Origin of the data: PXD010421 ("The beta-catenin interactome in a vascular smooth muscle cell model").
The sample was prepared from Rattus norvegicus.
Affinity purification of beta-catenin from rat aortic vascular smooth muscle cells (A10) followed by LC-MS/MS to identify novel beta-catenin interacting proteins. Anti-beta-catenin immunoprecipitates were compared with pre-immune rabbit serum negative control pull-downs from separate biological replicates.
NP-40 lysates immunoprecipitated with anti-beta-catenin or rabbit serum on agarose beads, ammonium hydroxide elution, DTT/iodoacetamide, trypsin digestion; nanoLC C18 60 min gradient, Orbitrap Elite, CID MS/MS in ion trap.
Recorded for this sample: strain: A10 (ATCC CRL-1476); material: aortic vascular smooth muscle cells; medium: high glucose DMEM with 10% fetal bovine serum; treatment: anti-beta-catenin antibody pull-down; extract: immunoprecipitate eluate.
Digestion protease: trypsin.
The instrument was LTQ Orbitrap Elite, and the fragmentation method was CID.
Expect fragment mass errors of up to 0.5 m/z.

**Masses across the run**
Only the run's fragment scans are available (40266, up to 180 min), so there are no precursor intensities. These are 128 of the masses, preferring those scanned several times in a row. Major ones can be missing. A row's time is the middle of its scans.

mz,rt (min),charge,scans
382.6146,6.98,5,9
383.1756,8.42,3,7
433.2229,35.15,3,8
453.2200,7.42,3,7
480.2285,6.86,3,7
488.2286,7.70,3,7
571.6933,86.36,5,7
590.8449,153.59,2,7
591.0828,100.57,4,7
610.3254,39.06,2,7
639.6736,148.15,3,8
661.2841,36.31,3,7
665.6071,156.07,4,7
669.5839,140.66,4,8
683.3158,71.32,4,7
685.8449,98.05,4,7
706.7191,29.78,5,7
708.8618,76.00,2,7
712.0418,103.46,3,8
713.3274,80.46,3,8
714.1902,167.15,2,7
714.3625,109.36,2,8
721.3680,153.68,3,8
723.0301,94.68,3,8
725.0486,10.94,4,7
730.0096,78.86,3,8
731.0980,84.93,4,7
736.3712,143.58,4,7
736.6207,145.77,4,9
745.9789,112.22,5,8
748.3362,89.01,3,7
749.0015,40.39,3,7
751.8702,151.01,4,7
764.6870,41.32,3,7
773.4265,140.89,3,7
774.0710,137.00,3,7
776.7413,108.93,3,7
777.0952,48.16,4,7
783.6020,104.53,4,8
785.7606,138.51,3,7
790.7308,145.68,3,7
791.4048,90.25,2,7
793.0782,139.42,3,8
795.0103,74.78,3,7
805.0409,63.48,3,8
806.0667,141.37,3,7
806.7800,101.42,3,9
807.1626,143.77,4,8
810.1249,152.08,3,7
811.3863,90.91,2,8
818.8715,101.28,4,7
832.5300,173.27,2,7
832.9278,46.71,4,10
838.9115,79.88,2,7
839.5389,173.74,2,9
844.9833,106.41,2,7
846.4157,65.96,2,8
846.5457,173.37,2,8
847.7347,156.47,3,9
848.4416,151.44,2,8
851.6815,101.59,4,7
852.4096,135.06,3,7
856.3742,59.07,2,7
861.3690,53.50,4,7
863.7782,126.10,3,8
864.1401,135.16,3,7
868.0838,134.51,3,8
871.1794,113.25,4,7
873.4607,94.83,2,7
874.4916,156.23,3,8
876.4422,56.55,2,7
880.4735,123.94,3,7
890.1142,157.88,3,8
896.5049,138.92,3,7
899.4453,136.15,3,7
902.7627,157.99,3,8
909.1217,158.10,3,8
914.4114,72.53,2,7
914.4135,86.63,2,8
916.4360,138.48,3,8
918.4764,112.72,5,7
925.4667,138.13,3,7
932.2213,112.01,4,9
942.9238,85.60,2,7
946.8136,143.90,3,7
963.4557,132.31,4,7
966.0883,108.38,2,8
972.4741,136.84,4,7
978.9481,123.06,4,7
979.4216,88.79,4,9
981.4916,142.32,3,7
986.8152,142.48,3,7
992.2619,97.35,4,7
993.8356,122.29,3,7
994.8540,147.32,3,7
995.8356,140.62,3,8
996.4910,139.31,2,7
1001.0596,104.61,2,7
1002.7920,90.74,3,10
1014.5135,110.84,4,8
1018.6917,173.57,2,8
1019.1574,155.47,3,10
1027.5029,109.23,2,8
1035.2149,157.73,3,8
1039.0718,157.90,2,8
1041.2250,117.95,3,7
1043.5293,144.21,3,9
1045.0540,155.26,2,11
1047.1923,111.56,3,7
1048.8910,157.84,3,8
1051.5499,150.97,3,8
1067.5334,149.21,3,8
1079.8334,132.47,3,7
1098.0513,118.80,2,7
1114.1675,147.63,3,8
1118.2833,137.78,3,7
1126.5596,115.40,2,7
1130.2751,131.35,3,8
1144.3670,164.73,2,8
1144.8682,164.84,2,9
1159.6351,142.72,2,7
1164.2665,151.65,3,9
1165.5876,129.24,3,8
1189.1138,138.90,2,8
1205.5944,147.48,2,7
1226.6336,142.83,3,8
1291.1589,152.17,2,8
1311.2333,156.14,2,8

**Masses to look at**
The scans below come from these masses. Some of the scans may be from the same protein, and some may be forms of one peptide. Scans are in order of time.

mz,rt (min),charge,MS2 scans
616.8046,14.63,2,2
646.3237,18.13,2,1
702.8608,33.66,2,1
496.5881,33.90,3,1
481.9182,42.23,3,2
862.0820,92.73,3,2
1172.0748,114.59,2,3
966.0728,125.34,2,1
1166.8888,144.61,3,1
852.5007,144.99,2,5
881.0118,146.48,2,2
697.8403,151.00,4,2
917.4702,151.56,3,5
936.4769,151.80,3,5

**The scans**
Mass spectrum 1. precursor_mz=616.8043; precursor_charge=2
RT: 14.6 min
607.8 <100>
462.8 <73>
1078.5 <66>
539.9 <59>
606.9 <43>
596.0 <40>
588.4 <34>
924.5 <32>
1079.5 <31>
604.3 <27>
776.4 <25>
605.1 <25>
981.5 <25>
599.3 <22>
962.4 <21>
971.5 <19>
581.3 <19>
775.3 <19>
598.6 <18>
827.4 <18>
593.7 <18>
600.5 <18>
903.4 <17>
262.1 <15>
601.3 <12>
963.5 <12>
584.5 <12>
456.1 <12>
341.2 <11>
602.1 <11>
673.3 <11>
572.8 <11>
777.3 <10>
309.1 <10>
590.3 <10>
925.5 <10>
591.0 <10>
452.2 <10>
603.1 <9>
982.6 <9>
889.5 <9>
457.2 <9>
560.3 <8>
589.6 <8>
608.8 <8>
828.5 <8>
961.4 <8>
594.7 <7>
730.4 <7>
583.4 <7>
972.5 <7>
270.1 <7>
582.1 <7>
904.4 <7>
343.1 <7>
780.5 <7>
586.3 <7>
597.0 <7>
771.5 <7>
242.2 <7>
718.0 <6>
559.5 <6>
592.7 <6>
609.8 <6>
First choice: GPPGPPGPQGESR (0.99)
Ion assignments:
precursor-18(2+) 607.8
y9(2+) 462.8
y11 1078.5
y11(2+) 539.9
y12(2+) 588.4
y9 924.5
y11 iso1 1079.5
y10 981.5
b11 971.5
y8 827.4
y2 262.1
y6 673.3
b4 309.1
y9 iso1 925.5
y10 iso1 982.6
b7 560.3
y8 iso1 828.5
y7 730.4
b11 iso1 972.5

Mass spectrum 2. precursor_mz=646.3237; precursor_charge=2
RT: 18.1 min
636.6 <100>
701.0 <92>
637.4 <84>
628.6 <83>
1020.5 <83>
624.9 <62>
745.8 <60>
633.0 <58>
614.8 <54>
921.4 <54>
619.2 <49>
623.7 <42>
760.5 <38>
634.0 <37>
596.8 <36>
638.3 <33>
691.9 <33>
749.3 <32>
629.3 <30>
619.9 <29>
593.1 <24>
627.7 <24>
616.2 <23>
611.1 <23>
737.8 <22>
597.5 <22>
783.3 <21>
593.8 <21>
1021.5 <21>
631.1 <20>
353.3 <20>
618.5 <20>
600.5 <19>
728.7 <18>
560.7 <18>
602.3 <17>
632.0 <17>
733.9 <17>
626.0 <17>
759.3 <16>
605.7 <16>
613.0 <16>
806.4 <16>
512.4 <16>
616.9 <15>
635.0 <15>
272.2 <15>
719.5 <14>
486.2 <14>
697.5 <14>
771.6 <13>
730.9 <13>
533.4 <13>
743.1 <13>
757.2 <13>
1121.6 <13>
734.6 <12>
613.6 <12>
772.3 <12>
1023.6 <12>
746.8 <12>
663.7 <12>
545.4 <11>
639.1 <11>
First choice: (+57.02)-ITVDSTTDGPTK (0.70)
Ion assignments:
y10 1020.5
y9 921.4
y10 iso1 1021.5
b3-18 353.3
y8 806.4
b2 272.2
y7 719.5
b4 486.2
y11 1121.6
a5 545.4

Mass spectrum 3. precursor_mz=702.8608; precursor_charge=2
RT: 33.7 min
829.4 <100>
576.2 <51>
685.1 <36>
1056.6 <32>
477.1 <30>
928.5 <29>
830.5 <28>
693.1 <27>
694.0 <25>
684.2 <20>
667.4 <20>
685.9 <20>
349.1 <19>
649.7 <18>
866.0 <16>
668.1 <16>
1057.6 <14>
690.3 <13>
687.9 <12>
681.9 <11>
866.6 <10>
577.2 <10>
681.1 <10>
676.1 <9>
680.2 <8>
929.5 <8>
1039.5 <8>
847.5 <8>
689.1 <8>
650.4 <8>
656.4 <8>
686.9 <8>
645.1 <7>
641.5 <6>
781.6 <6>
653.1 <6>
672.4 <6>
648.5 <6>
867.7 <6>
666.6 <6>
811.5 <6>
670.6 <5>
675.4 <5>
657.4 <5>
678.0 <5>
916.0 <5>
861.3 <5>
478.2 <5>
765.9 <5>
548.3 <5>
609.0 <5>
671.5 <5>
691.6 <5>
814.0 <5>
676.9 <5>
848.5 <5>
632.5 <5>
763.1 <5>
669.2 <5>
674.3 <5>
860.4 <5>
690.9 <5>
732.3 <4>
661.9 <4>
First choice: (+57.02)-YQQVPTDALANK (0.40)
Ion assignments:
y8 829.4
b4 576.2
y10 1056.6
b3 477.1
y9 928.5
y8 iso1 830.5
b2 349.1
y10 iso1 1057.6
b4 iso1 577.2
y9 iso1 929.5
y10-17 1039.5
b3 iso1 478.2
a4 548.3

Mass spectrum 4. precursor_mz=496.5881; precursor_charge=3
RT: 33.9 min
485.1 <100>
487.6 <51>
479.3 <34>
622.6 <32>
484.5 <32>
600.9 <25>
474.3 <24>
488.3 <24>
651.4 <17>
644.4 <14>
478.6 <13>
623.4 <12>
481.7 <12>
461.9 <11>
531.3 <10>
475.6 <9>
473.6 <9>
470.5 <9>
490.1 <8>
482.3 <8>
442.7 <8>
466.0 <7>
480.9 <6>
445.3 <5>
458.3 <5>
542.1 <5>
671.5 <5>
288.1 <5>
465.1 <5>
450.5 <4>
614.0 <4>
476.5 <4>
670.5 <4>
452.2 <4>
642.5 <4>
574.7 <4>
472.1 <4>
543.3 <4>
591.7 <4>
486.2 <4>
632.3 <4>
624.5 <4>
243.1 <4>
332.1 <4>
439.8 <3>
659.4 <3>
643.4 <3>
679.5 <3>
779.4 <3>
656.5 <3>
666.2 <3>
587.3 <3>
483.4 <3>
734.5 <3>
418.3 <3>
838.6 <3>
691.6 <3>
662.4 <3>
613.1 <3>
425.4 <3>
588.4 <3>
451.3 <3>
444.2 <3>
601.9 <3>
First choice: WTSQHTDTLTLGK (0.99)
Ion assignments:
b4-18 or y9-17(2+) 485.1
b8(2+) 479.3
y9-18(2+) 484.5
y11(2+) 600.9
y12(2+) 651.4
y5 531.3
b8-18(2+) 470.5
b2 288.1
y6 632.3
y4 418.3

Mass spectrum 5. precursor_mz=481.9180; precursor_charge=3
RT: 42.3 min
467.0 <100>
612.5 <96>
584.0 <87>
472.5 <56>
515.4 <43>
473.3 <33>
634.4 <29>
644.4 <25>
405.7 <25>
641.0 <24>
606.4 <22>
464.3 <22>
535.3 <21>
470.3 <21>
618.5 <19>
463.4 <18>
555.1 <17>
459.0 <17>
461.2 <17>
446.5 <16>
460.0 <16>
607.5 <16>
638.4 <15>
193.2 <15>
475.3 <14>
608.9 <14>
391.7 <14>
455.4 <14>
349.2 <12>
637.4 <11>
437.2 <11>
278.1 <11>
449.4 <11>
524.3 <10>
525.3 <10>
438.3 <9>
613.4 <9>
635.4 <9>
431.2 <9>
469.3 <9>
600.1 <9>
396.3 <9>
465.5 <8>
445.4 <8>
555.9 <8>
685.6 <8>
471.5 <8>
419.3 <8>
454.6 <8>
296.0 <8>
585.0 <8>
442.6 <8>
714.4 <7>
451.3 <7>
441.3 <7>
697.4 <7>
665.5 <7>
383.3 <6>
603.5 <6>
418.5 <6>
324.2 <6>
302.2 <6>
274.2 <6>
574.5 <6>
First choice: YGGPQH(+57.02)IVGSPFK (0.50); or (+57.02)-YGGPQHIVGSPFK (0.20)
Ion assignments (best match):
y11(2+) 612.5
y10(2+) 584.0
y6 634.4
b7(2+) 405.7
y5 or y9(2+) 535.3
a2 193.2
b8(2+) 455.4
b6(2+) 349.2
b3 278.1
y6 iso1 635.4
b6 697.4

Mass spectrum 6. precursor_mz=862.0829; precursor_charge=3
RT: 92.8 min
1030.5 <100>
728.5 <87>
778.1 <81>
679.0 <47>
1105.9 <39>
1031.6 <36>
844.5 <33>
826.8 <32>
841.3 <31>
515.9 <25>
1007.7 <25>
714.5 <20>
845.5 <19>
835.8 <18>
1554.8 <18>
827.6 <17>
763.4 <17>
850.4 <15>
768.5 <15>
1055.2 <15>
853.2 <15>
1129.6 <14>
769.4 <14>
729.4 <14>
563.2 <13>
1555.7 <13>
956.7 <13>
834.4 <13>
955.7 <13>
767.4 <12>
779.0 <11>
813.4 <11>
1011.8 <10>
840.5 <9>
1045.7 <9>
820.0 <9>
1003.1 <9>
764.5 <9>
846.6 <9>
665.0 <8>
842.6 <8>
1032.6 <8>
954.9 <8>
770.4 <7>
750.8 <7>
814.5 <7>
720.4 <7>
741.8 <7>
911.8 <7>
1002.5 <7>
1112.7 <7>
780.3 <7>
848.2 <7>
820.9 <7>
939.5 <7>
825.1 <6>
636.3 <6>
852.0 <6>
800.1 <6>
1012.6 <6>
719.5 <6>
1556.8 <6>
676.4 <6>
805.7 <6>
First choice: (+57.02)-FNDEHIPDSPFVVPVASLSDDAR (0.45); or FNDEH(+57.02)IPDSPFVVPVASLSDDAR (0.15); or FNDE(+57.02)HIPDSPFVVPVASLSDDAR (0.05)
Ion assignments (best match):
y10 1030.5
b12(2+) 728.5
b13(2+) 778.1
b11(2+) 679.0
y10 iso1 1031.6
b14(2+) 826.8
y10(2+) 515.9
b13 1554.8
y7 763.4
b19(2+) 1055.2
y11 1129.6
y5 or b4 563.2
b13 iso1 1555.7
y8 834.4
b6 813.4
y19(2+) or b18(2+) 1011.8
y7 iso1 764.5
b17(2+) 954.9
b6 iso1 814.5
b16(2+) 911.8
y15(2+) 780.3
b12-18(2+) 719.5
y6 676.4

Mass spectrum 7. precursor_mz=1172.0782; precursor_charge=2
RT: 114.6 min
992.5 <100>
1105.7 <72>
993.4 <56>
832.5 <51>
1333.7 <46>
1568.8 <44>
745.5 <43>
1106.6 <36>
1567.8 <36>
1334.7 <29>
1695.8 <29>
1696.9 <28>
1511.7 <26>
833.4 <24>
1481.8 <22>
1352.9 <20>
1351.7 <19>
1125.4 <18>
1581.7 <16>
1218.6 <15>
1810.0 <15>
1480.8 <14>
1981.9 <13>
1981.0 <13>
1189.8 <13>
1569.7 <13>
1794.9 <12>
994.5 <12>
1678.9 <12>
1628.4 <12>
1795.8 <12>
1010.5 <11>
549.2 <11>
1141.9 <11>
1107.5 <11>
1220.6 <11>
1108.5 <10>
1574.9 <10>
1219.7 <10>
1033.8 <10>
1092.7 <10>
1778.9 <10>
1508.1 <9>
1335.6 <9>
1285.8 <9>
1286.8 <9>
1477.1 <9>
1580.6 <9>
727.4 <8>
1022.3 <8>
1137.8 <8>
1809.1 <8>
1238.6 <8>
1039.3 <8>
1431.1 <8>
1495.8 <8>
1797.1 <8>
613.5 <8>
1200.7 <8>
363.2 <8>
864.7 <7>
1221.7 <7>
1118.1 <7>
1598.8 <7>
First choice: SATFQIQSFDIIC(+57.02)SPVWTSR (0.99)
Ion assignments:
y8 992.5
y9 1105.7
y8 iso1 993.4
y7 832.5
y11 1333.7
y13 iso1 1568.8
y6 745.5
y9 iso1 1106.6
y13 1567.8
y14 or b15 1695.8
b13 1511.7
y7 iso1 833.4
b12 iso1 1352.9
b12 1351.7
b14-17 1581.7
y10 1218.6
y12 1480.8
b17 iso1 1981.9
b17 1981.0
b16 1794.9
b16 iso1 1795.8
b9 1010.5
y4 549.2
b11-18 1220.6
y10 iso1 1219.7
y6-18 727.4
y15 1809.1
b11 1238.6
y10-18 1200.7
y3 363.2
b14 1598.8

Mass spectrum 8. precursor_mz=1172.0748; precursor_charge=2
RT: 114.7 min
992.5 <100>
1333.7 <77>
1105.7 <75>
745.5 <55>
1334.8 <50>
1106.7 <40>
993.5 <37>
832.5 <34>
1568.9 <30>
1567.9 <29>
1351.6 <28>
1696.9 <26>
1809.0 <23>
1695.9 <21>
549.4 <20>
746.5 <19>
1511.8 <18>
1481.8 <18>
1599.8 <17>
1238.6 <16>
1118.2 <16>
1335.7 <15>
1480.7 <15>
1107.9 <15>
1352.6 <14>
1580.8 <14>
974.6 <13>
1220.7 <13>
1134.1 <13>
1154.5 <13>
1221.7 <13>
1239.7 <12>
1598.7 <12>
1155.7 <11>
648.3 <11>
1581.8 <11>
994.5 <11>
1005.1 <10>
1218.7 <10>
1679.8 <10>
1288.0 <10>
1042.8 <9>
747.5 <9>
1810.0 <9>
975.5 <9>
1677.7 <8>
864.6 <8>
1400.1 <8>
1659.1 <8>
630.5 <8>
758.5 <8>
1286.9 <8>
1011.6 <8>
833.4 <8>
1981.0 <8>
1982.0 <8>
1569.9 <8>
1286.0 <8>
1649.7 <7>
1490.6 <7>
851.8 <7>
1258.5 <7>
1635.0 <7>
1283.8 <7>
Same precursor as scan 7 and at about the same time. The peaks in common include that scan's y7, y8, y9, y10, y11, y12, y13 and y15.
First choice: SATFQIQSFDIIC(+57.02)SPVWTSR (0.99)
Ion assignments:
y8 992.5
y11 1333.7
y9 1105.7
y6 745.5
y11 iso1 1334.8
y9 iso1 1106.7
y8 iso1 993.5
y7 832.5
y13 iso1 1568.9
y13 1567.9
b12 1351.6
y15 1809.0
y14 or b15 1695.9
y4 549.4
y6 iso1 746.5
b13 1511.8
b11 1238.6
y12 1480.7
b12 iso1 1352.6
b14-18 1580.8
y8-18 974.6
b11-18 1220.7
b11-18 iso1 1221.7
b11 iso1 1239.7
b14 1598.7
y5 or b6 648.3
y10 1218.7
y17(2+) 1042.8
y15 iso1 1810.0
y5-18 or b6-18 630.5
b7-18 758.5
y7 iso1 833.4
b17 1981.0
b17 iso1 1982.0

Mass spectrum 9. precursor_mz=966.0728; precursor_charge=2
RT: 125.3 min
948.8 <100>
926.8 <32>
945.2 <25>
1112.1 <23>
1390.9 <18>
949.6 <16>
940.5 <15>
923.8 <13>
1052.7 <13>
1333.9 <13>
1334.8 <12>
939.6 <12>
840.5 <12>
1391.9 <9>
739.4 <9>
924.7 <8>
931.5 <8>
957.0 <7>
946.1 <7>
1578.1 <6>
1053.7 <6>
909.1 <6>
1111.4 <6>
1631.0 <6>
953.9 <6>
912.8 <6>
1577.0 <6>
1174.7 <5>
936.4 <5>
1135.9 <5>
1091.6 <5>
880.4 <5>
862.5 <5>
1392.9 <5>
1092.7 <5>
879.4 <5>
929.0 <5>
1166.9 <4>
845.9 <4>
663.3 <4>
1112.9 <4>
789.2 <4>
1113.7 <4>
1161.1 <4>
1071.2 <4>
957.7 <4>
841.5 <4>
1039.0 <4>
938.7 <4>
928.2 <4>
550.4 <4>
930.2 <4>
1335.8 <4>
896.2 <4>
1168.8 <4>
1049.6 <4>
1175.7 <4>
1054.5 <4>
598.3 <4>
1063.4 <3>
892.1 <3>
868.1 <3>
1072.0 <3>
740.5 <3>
First choice: QLLWGPALLVTPVLEPGK (0.98)
Ion assignments:
y14 1390.9
y10 1052.7
y13 1333.9
y13 iso1 1334.8
y9 939.6
y8 840.5
y14 iso1 1391.9
y7 739.4
y15 iso1 1578.1
y10 iso1 1053.7
b15 1631.0
y15 1577.0
b11-18 1174.7
b10 1091.6
b8-17 862.5
b8 879.4
y15(2+) 789.2
y8 iso1 841.5
b5 598.3
y7 iso1 740.5

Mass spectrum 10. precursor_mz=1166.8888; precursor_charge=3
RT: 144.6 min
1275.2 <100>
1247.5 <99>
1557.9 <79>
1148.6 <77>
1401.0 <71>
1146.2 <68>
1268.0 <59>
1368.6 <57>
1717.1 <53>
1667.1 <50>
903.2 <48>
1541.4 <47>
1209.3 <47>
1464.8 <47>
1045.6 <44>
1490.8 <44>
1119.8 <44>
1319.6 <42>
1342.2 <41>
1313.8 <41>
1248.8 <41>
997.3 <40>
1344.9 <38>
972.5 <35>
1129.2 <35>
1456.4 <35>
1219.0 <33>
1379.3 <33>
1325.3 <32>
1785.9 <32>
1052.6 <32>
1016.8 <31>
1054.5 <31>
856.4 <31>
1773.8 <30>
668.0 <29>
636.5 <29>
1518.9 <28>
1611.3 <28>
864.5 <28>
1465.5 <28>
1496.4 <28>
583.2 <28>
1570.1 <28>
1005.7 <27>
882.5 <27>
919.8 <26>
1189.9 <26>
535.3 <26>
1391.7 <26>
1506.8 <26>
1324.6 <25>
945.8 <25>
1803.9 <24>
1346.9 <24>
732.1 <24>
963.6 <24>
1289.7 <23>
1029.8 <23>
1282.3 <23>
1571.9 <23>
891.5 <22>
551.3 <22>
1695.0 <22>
First choice: IEDNLITFVC(+57.02)ETATSSC(+57.02)PLVYLDGYTSPGFK via the M+1 peak (0.90)
Ion assignments:
y11 1247.5
y25(2+) 1401.0
y15 1717.1
b9 1045.6
y8 856.4
b11(2+) 668.0
y6 636.5
b16-18(2+) 882.5
y5 535.3
y25-18(2+) 1391.7
b13 1506.8
y17(2+) 945.8
y16 1803.9
y12 1346.9
b16(2+) 891.5
b15 1695.0

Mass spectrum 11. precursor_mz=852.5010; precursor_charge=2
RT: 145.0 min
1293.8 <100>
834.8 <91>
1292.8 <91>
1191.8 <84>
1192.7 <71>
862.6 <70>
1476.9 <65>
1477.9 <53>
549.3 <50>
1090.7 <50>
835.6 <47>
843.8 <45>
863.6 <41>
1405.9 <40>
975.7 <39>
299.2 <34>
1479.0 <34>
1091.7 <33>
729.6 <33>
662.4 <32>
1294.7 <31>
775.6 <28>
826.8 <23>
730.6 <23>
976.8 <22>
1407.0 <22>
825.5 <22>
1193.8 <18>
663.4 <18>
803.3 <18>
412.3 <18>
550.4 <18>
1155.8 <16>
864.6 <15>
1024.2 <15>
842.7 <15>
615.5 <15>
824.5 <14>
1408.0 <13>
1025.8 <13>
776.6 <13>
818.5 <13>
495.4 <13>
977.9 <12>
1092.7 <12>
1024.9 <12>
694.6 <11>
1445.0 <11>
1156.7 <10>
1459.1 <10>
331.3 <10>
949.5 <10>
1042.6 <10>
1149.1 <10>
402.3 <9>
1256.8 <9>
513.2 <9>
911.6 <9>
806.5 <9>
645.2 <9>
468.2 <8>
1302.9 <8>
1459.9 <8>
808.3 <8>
First choice: VQALTTDISLIFAALK (0.99)
Ion assignments:
y12 1292.8
y11 1191.8
y11 iso1 1192.7
y8 862.6
y14 1476.9
y14 iso1 1477.9
y5 549.3
y10 1090.7
precursor-18(2+) 843.8
y8 iso1 863.6
y13 1405.9
y9 975.7
b3 299.2
y10 iso1 1091.7
y6 662.4
y7 775.6
y9 iso1 976.8
y13 iso1 1407.0
b8-17 825.5
y6 iso1 663.4
y15(2+) 803.3
b4 412.3
y5 iso1 550.4
b11 1155.8
b8 842.7
b8-18 824.5
y7 iso1 776.6
b5-18 495.4
y13-18(2+) 694.6
b14 1445.0
b11 iso1 1156.7
y3 331.3
b10 1042.6
y4 402.3
b5 513.2
b12 1302.9

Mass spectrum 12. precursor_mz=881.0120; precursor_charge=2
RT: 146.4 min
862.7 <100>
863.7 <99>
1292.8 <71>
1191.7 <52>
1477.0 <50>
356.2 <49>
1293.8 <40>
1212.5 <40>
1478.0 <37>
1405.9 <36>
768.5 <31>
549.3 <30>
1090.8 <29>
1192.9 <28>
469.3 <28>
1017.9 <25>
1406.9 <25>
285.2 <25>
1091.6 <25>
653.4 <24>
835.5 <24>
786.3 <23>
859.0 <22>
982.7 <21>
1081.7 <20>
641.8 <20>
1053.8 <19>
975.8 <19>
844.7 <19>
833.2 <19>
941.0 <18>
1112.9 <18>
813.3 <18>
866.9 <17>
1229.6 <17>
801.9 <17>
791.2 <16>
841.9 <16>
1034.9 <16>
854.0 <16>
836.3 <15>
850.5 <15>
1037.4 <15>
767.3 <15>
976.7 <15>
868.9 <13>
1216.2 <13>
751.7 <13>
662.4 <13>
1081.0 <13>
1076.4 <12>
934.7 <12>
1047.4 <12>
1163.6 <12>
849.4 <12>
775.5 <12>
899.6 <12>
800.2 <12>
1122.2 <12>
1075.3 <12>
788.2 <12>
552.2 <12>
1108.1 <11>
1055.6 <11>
Against scan 11, this peptide measures about 57.02 Da heavier. Shared peaks include scan 11's y7, y8, y9, y10, y11, y12, y13 and y14. Moved by the same mass: scan 11's b3 to 356.2, b4 to 469.3, b8 to 899.6.
First choice: (+57.02)-VQALTTDISLIFAALK (0.65)
Ion assignments:
y8 862.7
y12 1292.8
y11 1191.7
y14 1477.0
b3 356.2
y12 iso1 1293.8
y14 iso1 1478.0
y13 1405.9
b7-18 768.5
y5 549.3
y10 1090.8
y11 iso1 1192.9
b4 469.3
y13 iso1 1406.9
b2 285.2
y10 iso1 1091.6
b6-18 653.4
b7 786.3
b10-18 1081.7
y9 975.8
y9 iso1 976.7
y6 662.4
y7 775.5
b8 899.6

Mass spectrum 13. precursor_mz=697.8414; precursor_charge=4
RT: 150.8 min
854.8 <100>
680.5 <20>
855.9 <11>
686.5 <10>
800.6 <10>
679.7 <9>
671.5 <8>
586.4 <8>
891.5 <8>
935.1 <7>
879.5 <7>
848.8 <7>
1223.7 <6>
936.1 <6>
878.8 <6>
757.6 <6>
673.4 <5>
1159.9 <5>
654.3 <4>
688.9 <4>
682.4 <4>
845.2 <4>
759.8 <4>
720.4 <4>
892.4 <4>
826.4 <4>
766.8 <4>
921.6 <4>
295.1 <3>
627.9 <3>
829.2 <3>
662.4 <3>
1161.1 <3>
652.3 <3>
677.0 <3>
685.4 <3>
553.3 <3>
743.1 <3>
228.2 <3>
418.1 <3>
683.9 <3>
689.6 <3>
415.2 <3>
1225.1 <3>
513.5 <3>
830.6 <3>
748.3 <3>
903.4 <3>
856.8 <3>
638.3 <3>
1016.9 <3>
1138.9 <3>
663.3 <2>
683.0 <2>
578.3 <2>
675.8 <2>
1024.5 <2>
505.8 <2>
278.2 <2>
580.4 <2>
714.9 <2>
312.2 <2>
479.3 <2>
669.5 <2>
First choice: VQYTAYEEGVHLVEVLYDEVAVPK with a calcium ion in place of two protons (+37.947 Da); the site is not settled (0.40)
Ion assignments:
y22(3+) 854.8
y12(2+) 680.5
y23-18(3+) or y23-17(3+) 891.5
b16(2+) 935.1
b21(2+) 1223.7
b2 228.2
y5 513.5
b12(2+) 714.9

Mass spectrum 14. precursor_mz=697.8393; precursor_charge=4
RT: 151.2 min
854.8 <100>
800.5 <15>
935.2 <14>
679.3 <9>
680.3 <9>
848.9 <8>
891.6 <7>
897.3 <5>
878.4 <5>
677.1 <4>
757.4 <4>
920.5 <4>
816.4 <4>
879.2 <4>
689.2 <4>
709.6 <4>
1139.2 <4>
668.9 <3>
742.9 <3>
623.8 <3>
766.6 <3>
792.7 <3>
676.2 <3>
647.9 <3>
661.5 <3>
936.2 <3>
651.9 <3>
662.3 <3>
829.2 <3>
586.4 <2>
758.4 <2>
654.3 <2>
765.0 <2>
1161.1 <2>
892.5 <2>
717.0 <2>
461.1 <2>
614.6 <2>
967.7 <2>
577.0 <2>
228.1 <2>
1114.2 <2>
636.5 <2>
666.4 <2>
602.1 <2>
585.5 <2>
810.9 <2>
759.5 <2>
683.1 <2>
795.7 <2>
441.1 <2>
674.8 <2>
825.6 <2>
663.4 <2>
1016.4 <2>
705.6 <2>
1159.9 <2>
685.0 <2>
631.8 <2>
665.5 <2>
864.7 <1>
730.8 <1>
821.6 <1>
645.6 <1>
First choice: VQYTAYEEGVHLVEVLYDEVAVPK with a calcium ion in place of two protons (+37.947 Da); the site is not settled (0.40)
Ion assignments:
y22(3+) 854.8
y21(3+) 800.5
b16(2+) 935.2
b15(2+) 878.4
y7 757.4
y8 920.5
y7 iso1 758.4
y17(2+) 967.7
b2 228.1

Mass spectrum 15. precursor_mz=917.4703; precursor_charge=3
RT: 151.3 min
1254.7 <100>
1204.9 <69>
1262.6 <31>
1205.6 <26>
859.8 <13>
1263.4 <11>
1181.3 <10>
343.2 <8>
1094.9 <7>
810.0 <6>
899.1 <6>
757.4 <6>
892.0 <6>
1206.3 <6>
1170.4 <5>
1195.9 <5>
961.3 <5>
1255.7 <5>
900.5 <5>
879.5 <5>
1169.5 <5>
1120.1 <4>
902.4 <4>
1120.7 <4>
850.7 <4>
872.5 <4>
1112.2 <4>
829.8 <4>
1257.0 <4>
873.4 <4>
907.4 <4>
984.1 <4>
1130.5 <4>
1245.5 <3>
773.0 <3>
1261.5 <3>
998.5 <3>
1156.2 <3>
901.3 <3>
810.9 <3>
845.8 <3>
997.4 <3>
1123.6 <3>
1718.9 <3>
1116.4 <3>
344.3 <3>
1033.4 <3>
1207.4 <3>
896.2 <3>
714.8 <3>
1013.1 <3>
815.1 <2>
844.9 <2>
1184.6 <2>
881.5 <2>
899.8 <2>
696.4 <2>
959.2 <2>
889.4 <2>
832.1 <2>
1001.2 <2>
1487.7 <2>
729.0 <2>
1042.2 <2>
First choice: VQYTAYEEGVHLVEVLYDEVAVPK (0.90)
Ion assignments:
b21(2+) 1204.9
y22(2+) 1262.6
b15(2+) 859.8
y3 343.2
b14(2+) 810.0
y7 757.4
y8-18 902.4
y11 1261.5
b10-17 1123.6
y9 1033.4
y18(2+) 1013.1

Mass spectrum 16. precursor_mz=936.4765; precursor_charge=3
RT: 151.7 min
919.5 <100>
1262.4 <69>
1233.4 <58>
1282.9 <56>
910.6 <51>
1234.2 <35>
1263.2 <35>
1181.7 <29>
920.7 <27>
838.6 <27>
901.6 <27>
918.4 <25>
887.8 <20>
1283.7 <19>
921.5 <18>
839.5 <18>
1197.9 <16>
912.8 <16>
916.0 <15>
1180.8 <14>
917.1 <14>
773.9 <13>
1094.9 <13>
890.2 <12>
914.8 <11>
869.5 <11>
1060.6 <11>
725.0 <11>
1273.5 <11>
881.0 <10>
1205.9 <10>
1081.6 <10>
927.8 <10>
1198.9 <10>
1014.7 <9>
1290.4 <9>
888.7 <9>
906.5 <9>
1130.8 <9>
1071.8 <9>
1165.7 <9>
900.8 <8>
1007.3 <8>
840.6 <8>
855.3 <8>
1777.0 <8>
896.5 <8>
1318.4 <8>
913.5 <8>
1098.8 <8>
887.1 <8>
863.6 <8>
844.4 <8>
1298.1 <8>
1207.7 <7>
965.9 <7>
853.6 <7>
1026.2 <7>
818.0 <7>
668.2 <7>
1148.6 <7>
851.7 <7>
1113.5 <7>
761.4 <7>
Against scan 15, the neutral mass is about 57.02 Da heavier. Recurring here: that scan's y22(2+). Shifted by that mass, divided by the ion's charge: that scan's b14(2+) to 838.6, b21(2+) to 1233.4.
First choice: (+57.02)-VQYTAYEEGVHLVEVLYDEVAVPK (0.70)
Ion assignments:
y22(2+) 1262.4
b21(2+) 1233.4
b22(2+) 1282.9
b14(2+) 838.6
b10 or b20(2+) 1197.9
b7 912.8
y21(2+) or b10-17 1180.8
y19(2+) 1094.9
b9-17 1081.6
b9 1098.8
b17(2+) 1026.2
b11(2+) 668.2

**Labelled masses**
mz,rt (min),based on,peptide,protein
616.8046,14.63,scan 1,GPPGPPGPQGESR,Col12a1
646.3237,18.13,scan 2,(+57.02)-ITVDSTTDGPTK (uncertain),"Col12a1, if the peptide is right"
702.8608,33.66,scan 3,(+57.02)-YQQVPTDALANK (only a guess),"Larp1, if the peptide is right"
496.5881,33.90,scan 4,WTSQHTDTLTLGK,Larp1
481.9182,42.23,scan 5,YGGPQH(+57.02)IVGSPFK (uncertain),"Flnc, if the peptide is right"
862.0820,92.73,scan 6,(+57.02)-FNDEHIPDSPFVVPVASLSDDAR (only a guess),"Flnc, if the peptide is right"
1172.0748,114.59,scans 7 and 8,SATFQIQSFDIIC(+57.02)SPVWTSR,Col12a1
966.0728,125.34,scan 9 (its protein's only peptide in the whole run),QLLWGPALLVTPVLEPGK,Gaa (rests on one peptide)
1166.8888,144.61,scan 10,IEDNLITFVC(+57.02)ETATSSC(+57.02)PLVYLDGYTSPGFK via the M+1 peak,Col12a1
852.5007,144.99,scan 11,VQALTTDISLIFAALK,Larp1
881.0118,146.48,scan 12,(+57.02)-VQALTTDISLIFAALK (uncertain),"Larp1, if the peptide is right"
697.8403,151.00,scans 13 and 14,VQYTAYEEGVHLVEVLYDEVAVPK + a calcium ion in place of two protons (+37.947 Da) (site open) (only a guess),"Flnc, if the peptide is right"
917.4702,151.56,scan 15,VQYTAYEEGVHLVEVLYDEVAVPK,Flnc
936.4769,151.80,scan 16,(+57.02)-VQYTAYEEGVHLVEVLYDEVAVPK (uncertain),"Flnc, if the peptide is right"

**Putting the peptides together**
- Scans 1, 7, 8 and 10: 3 peptides of Collagen type XII alpha 1 chain (Col12a1, A0A0G2KAJ7). These scans cover residues 2493-2523, 2699-2718 and 2999-3011 of its 3064 residues. Scan 2 may belong here too.
- Scans 4 and 11: 2 peptides of La ribonucleoprotein 1, translational regulator (Larp1, A0A8I6GJC3). These scans cover residues 554-569 and 1192-1204 of its 1204 residues. Scans 3 and 12 may belong here too.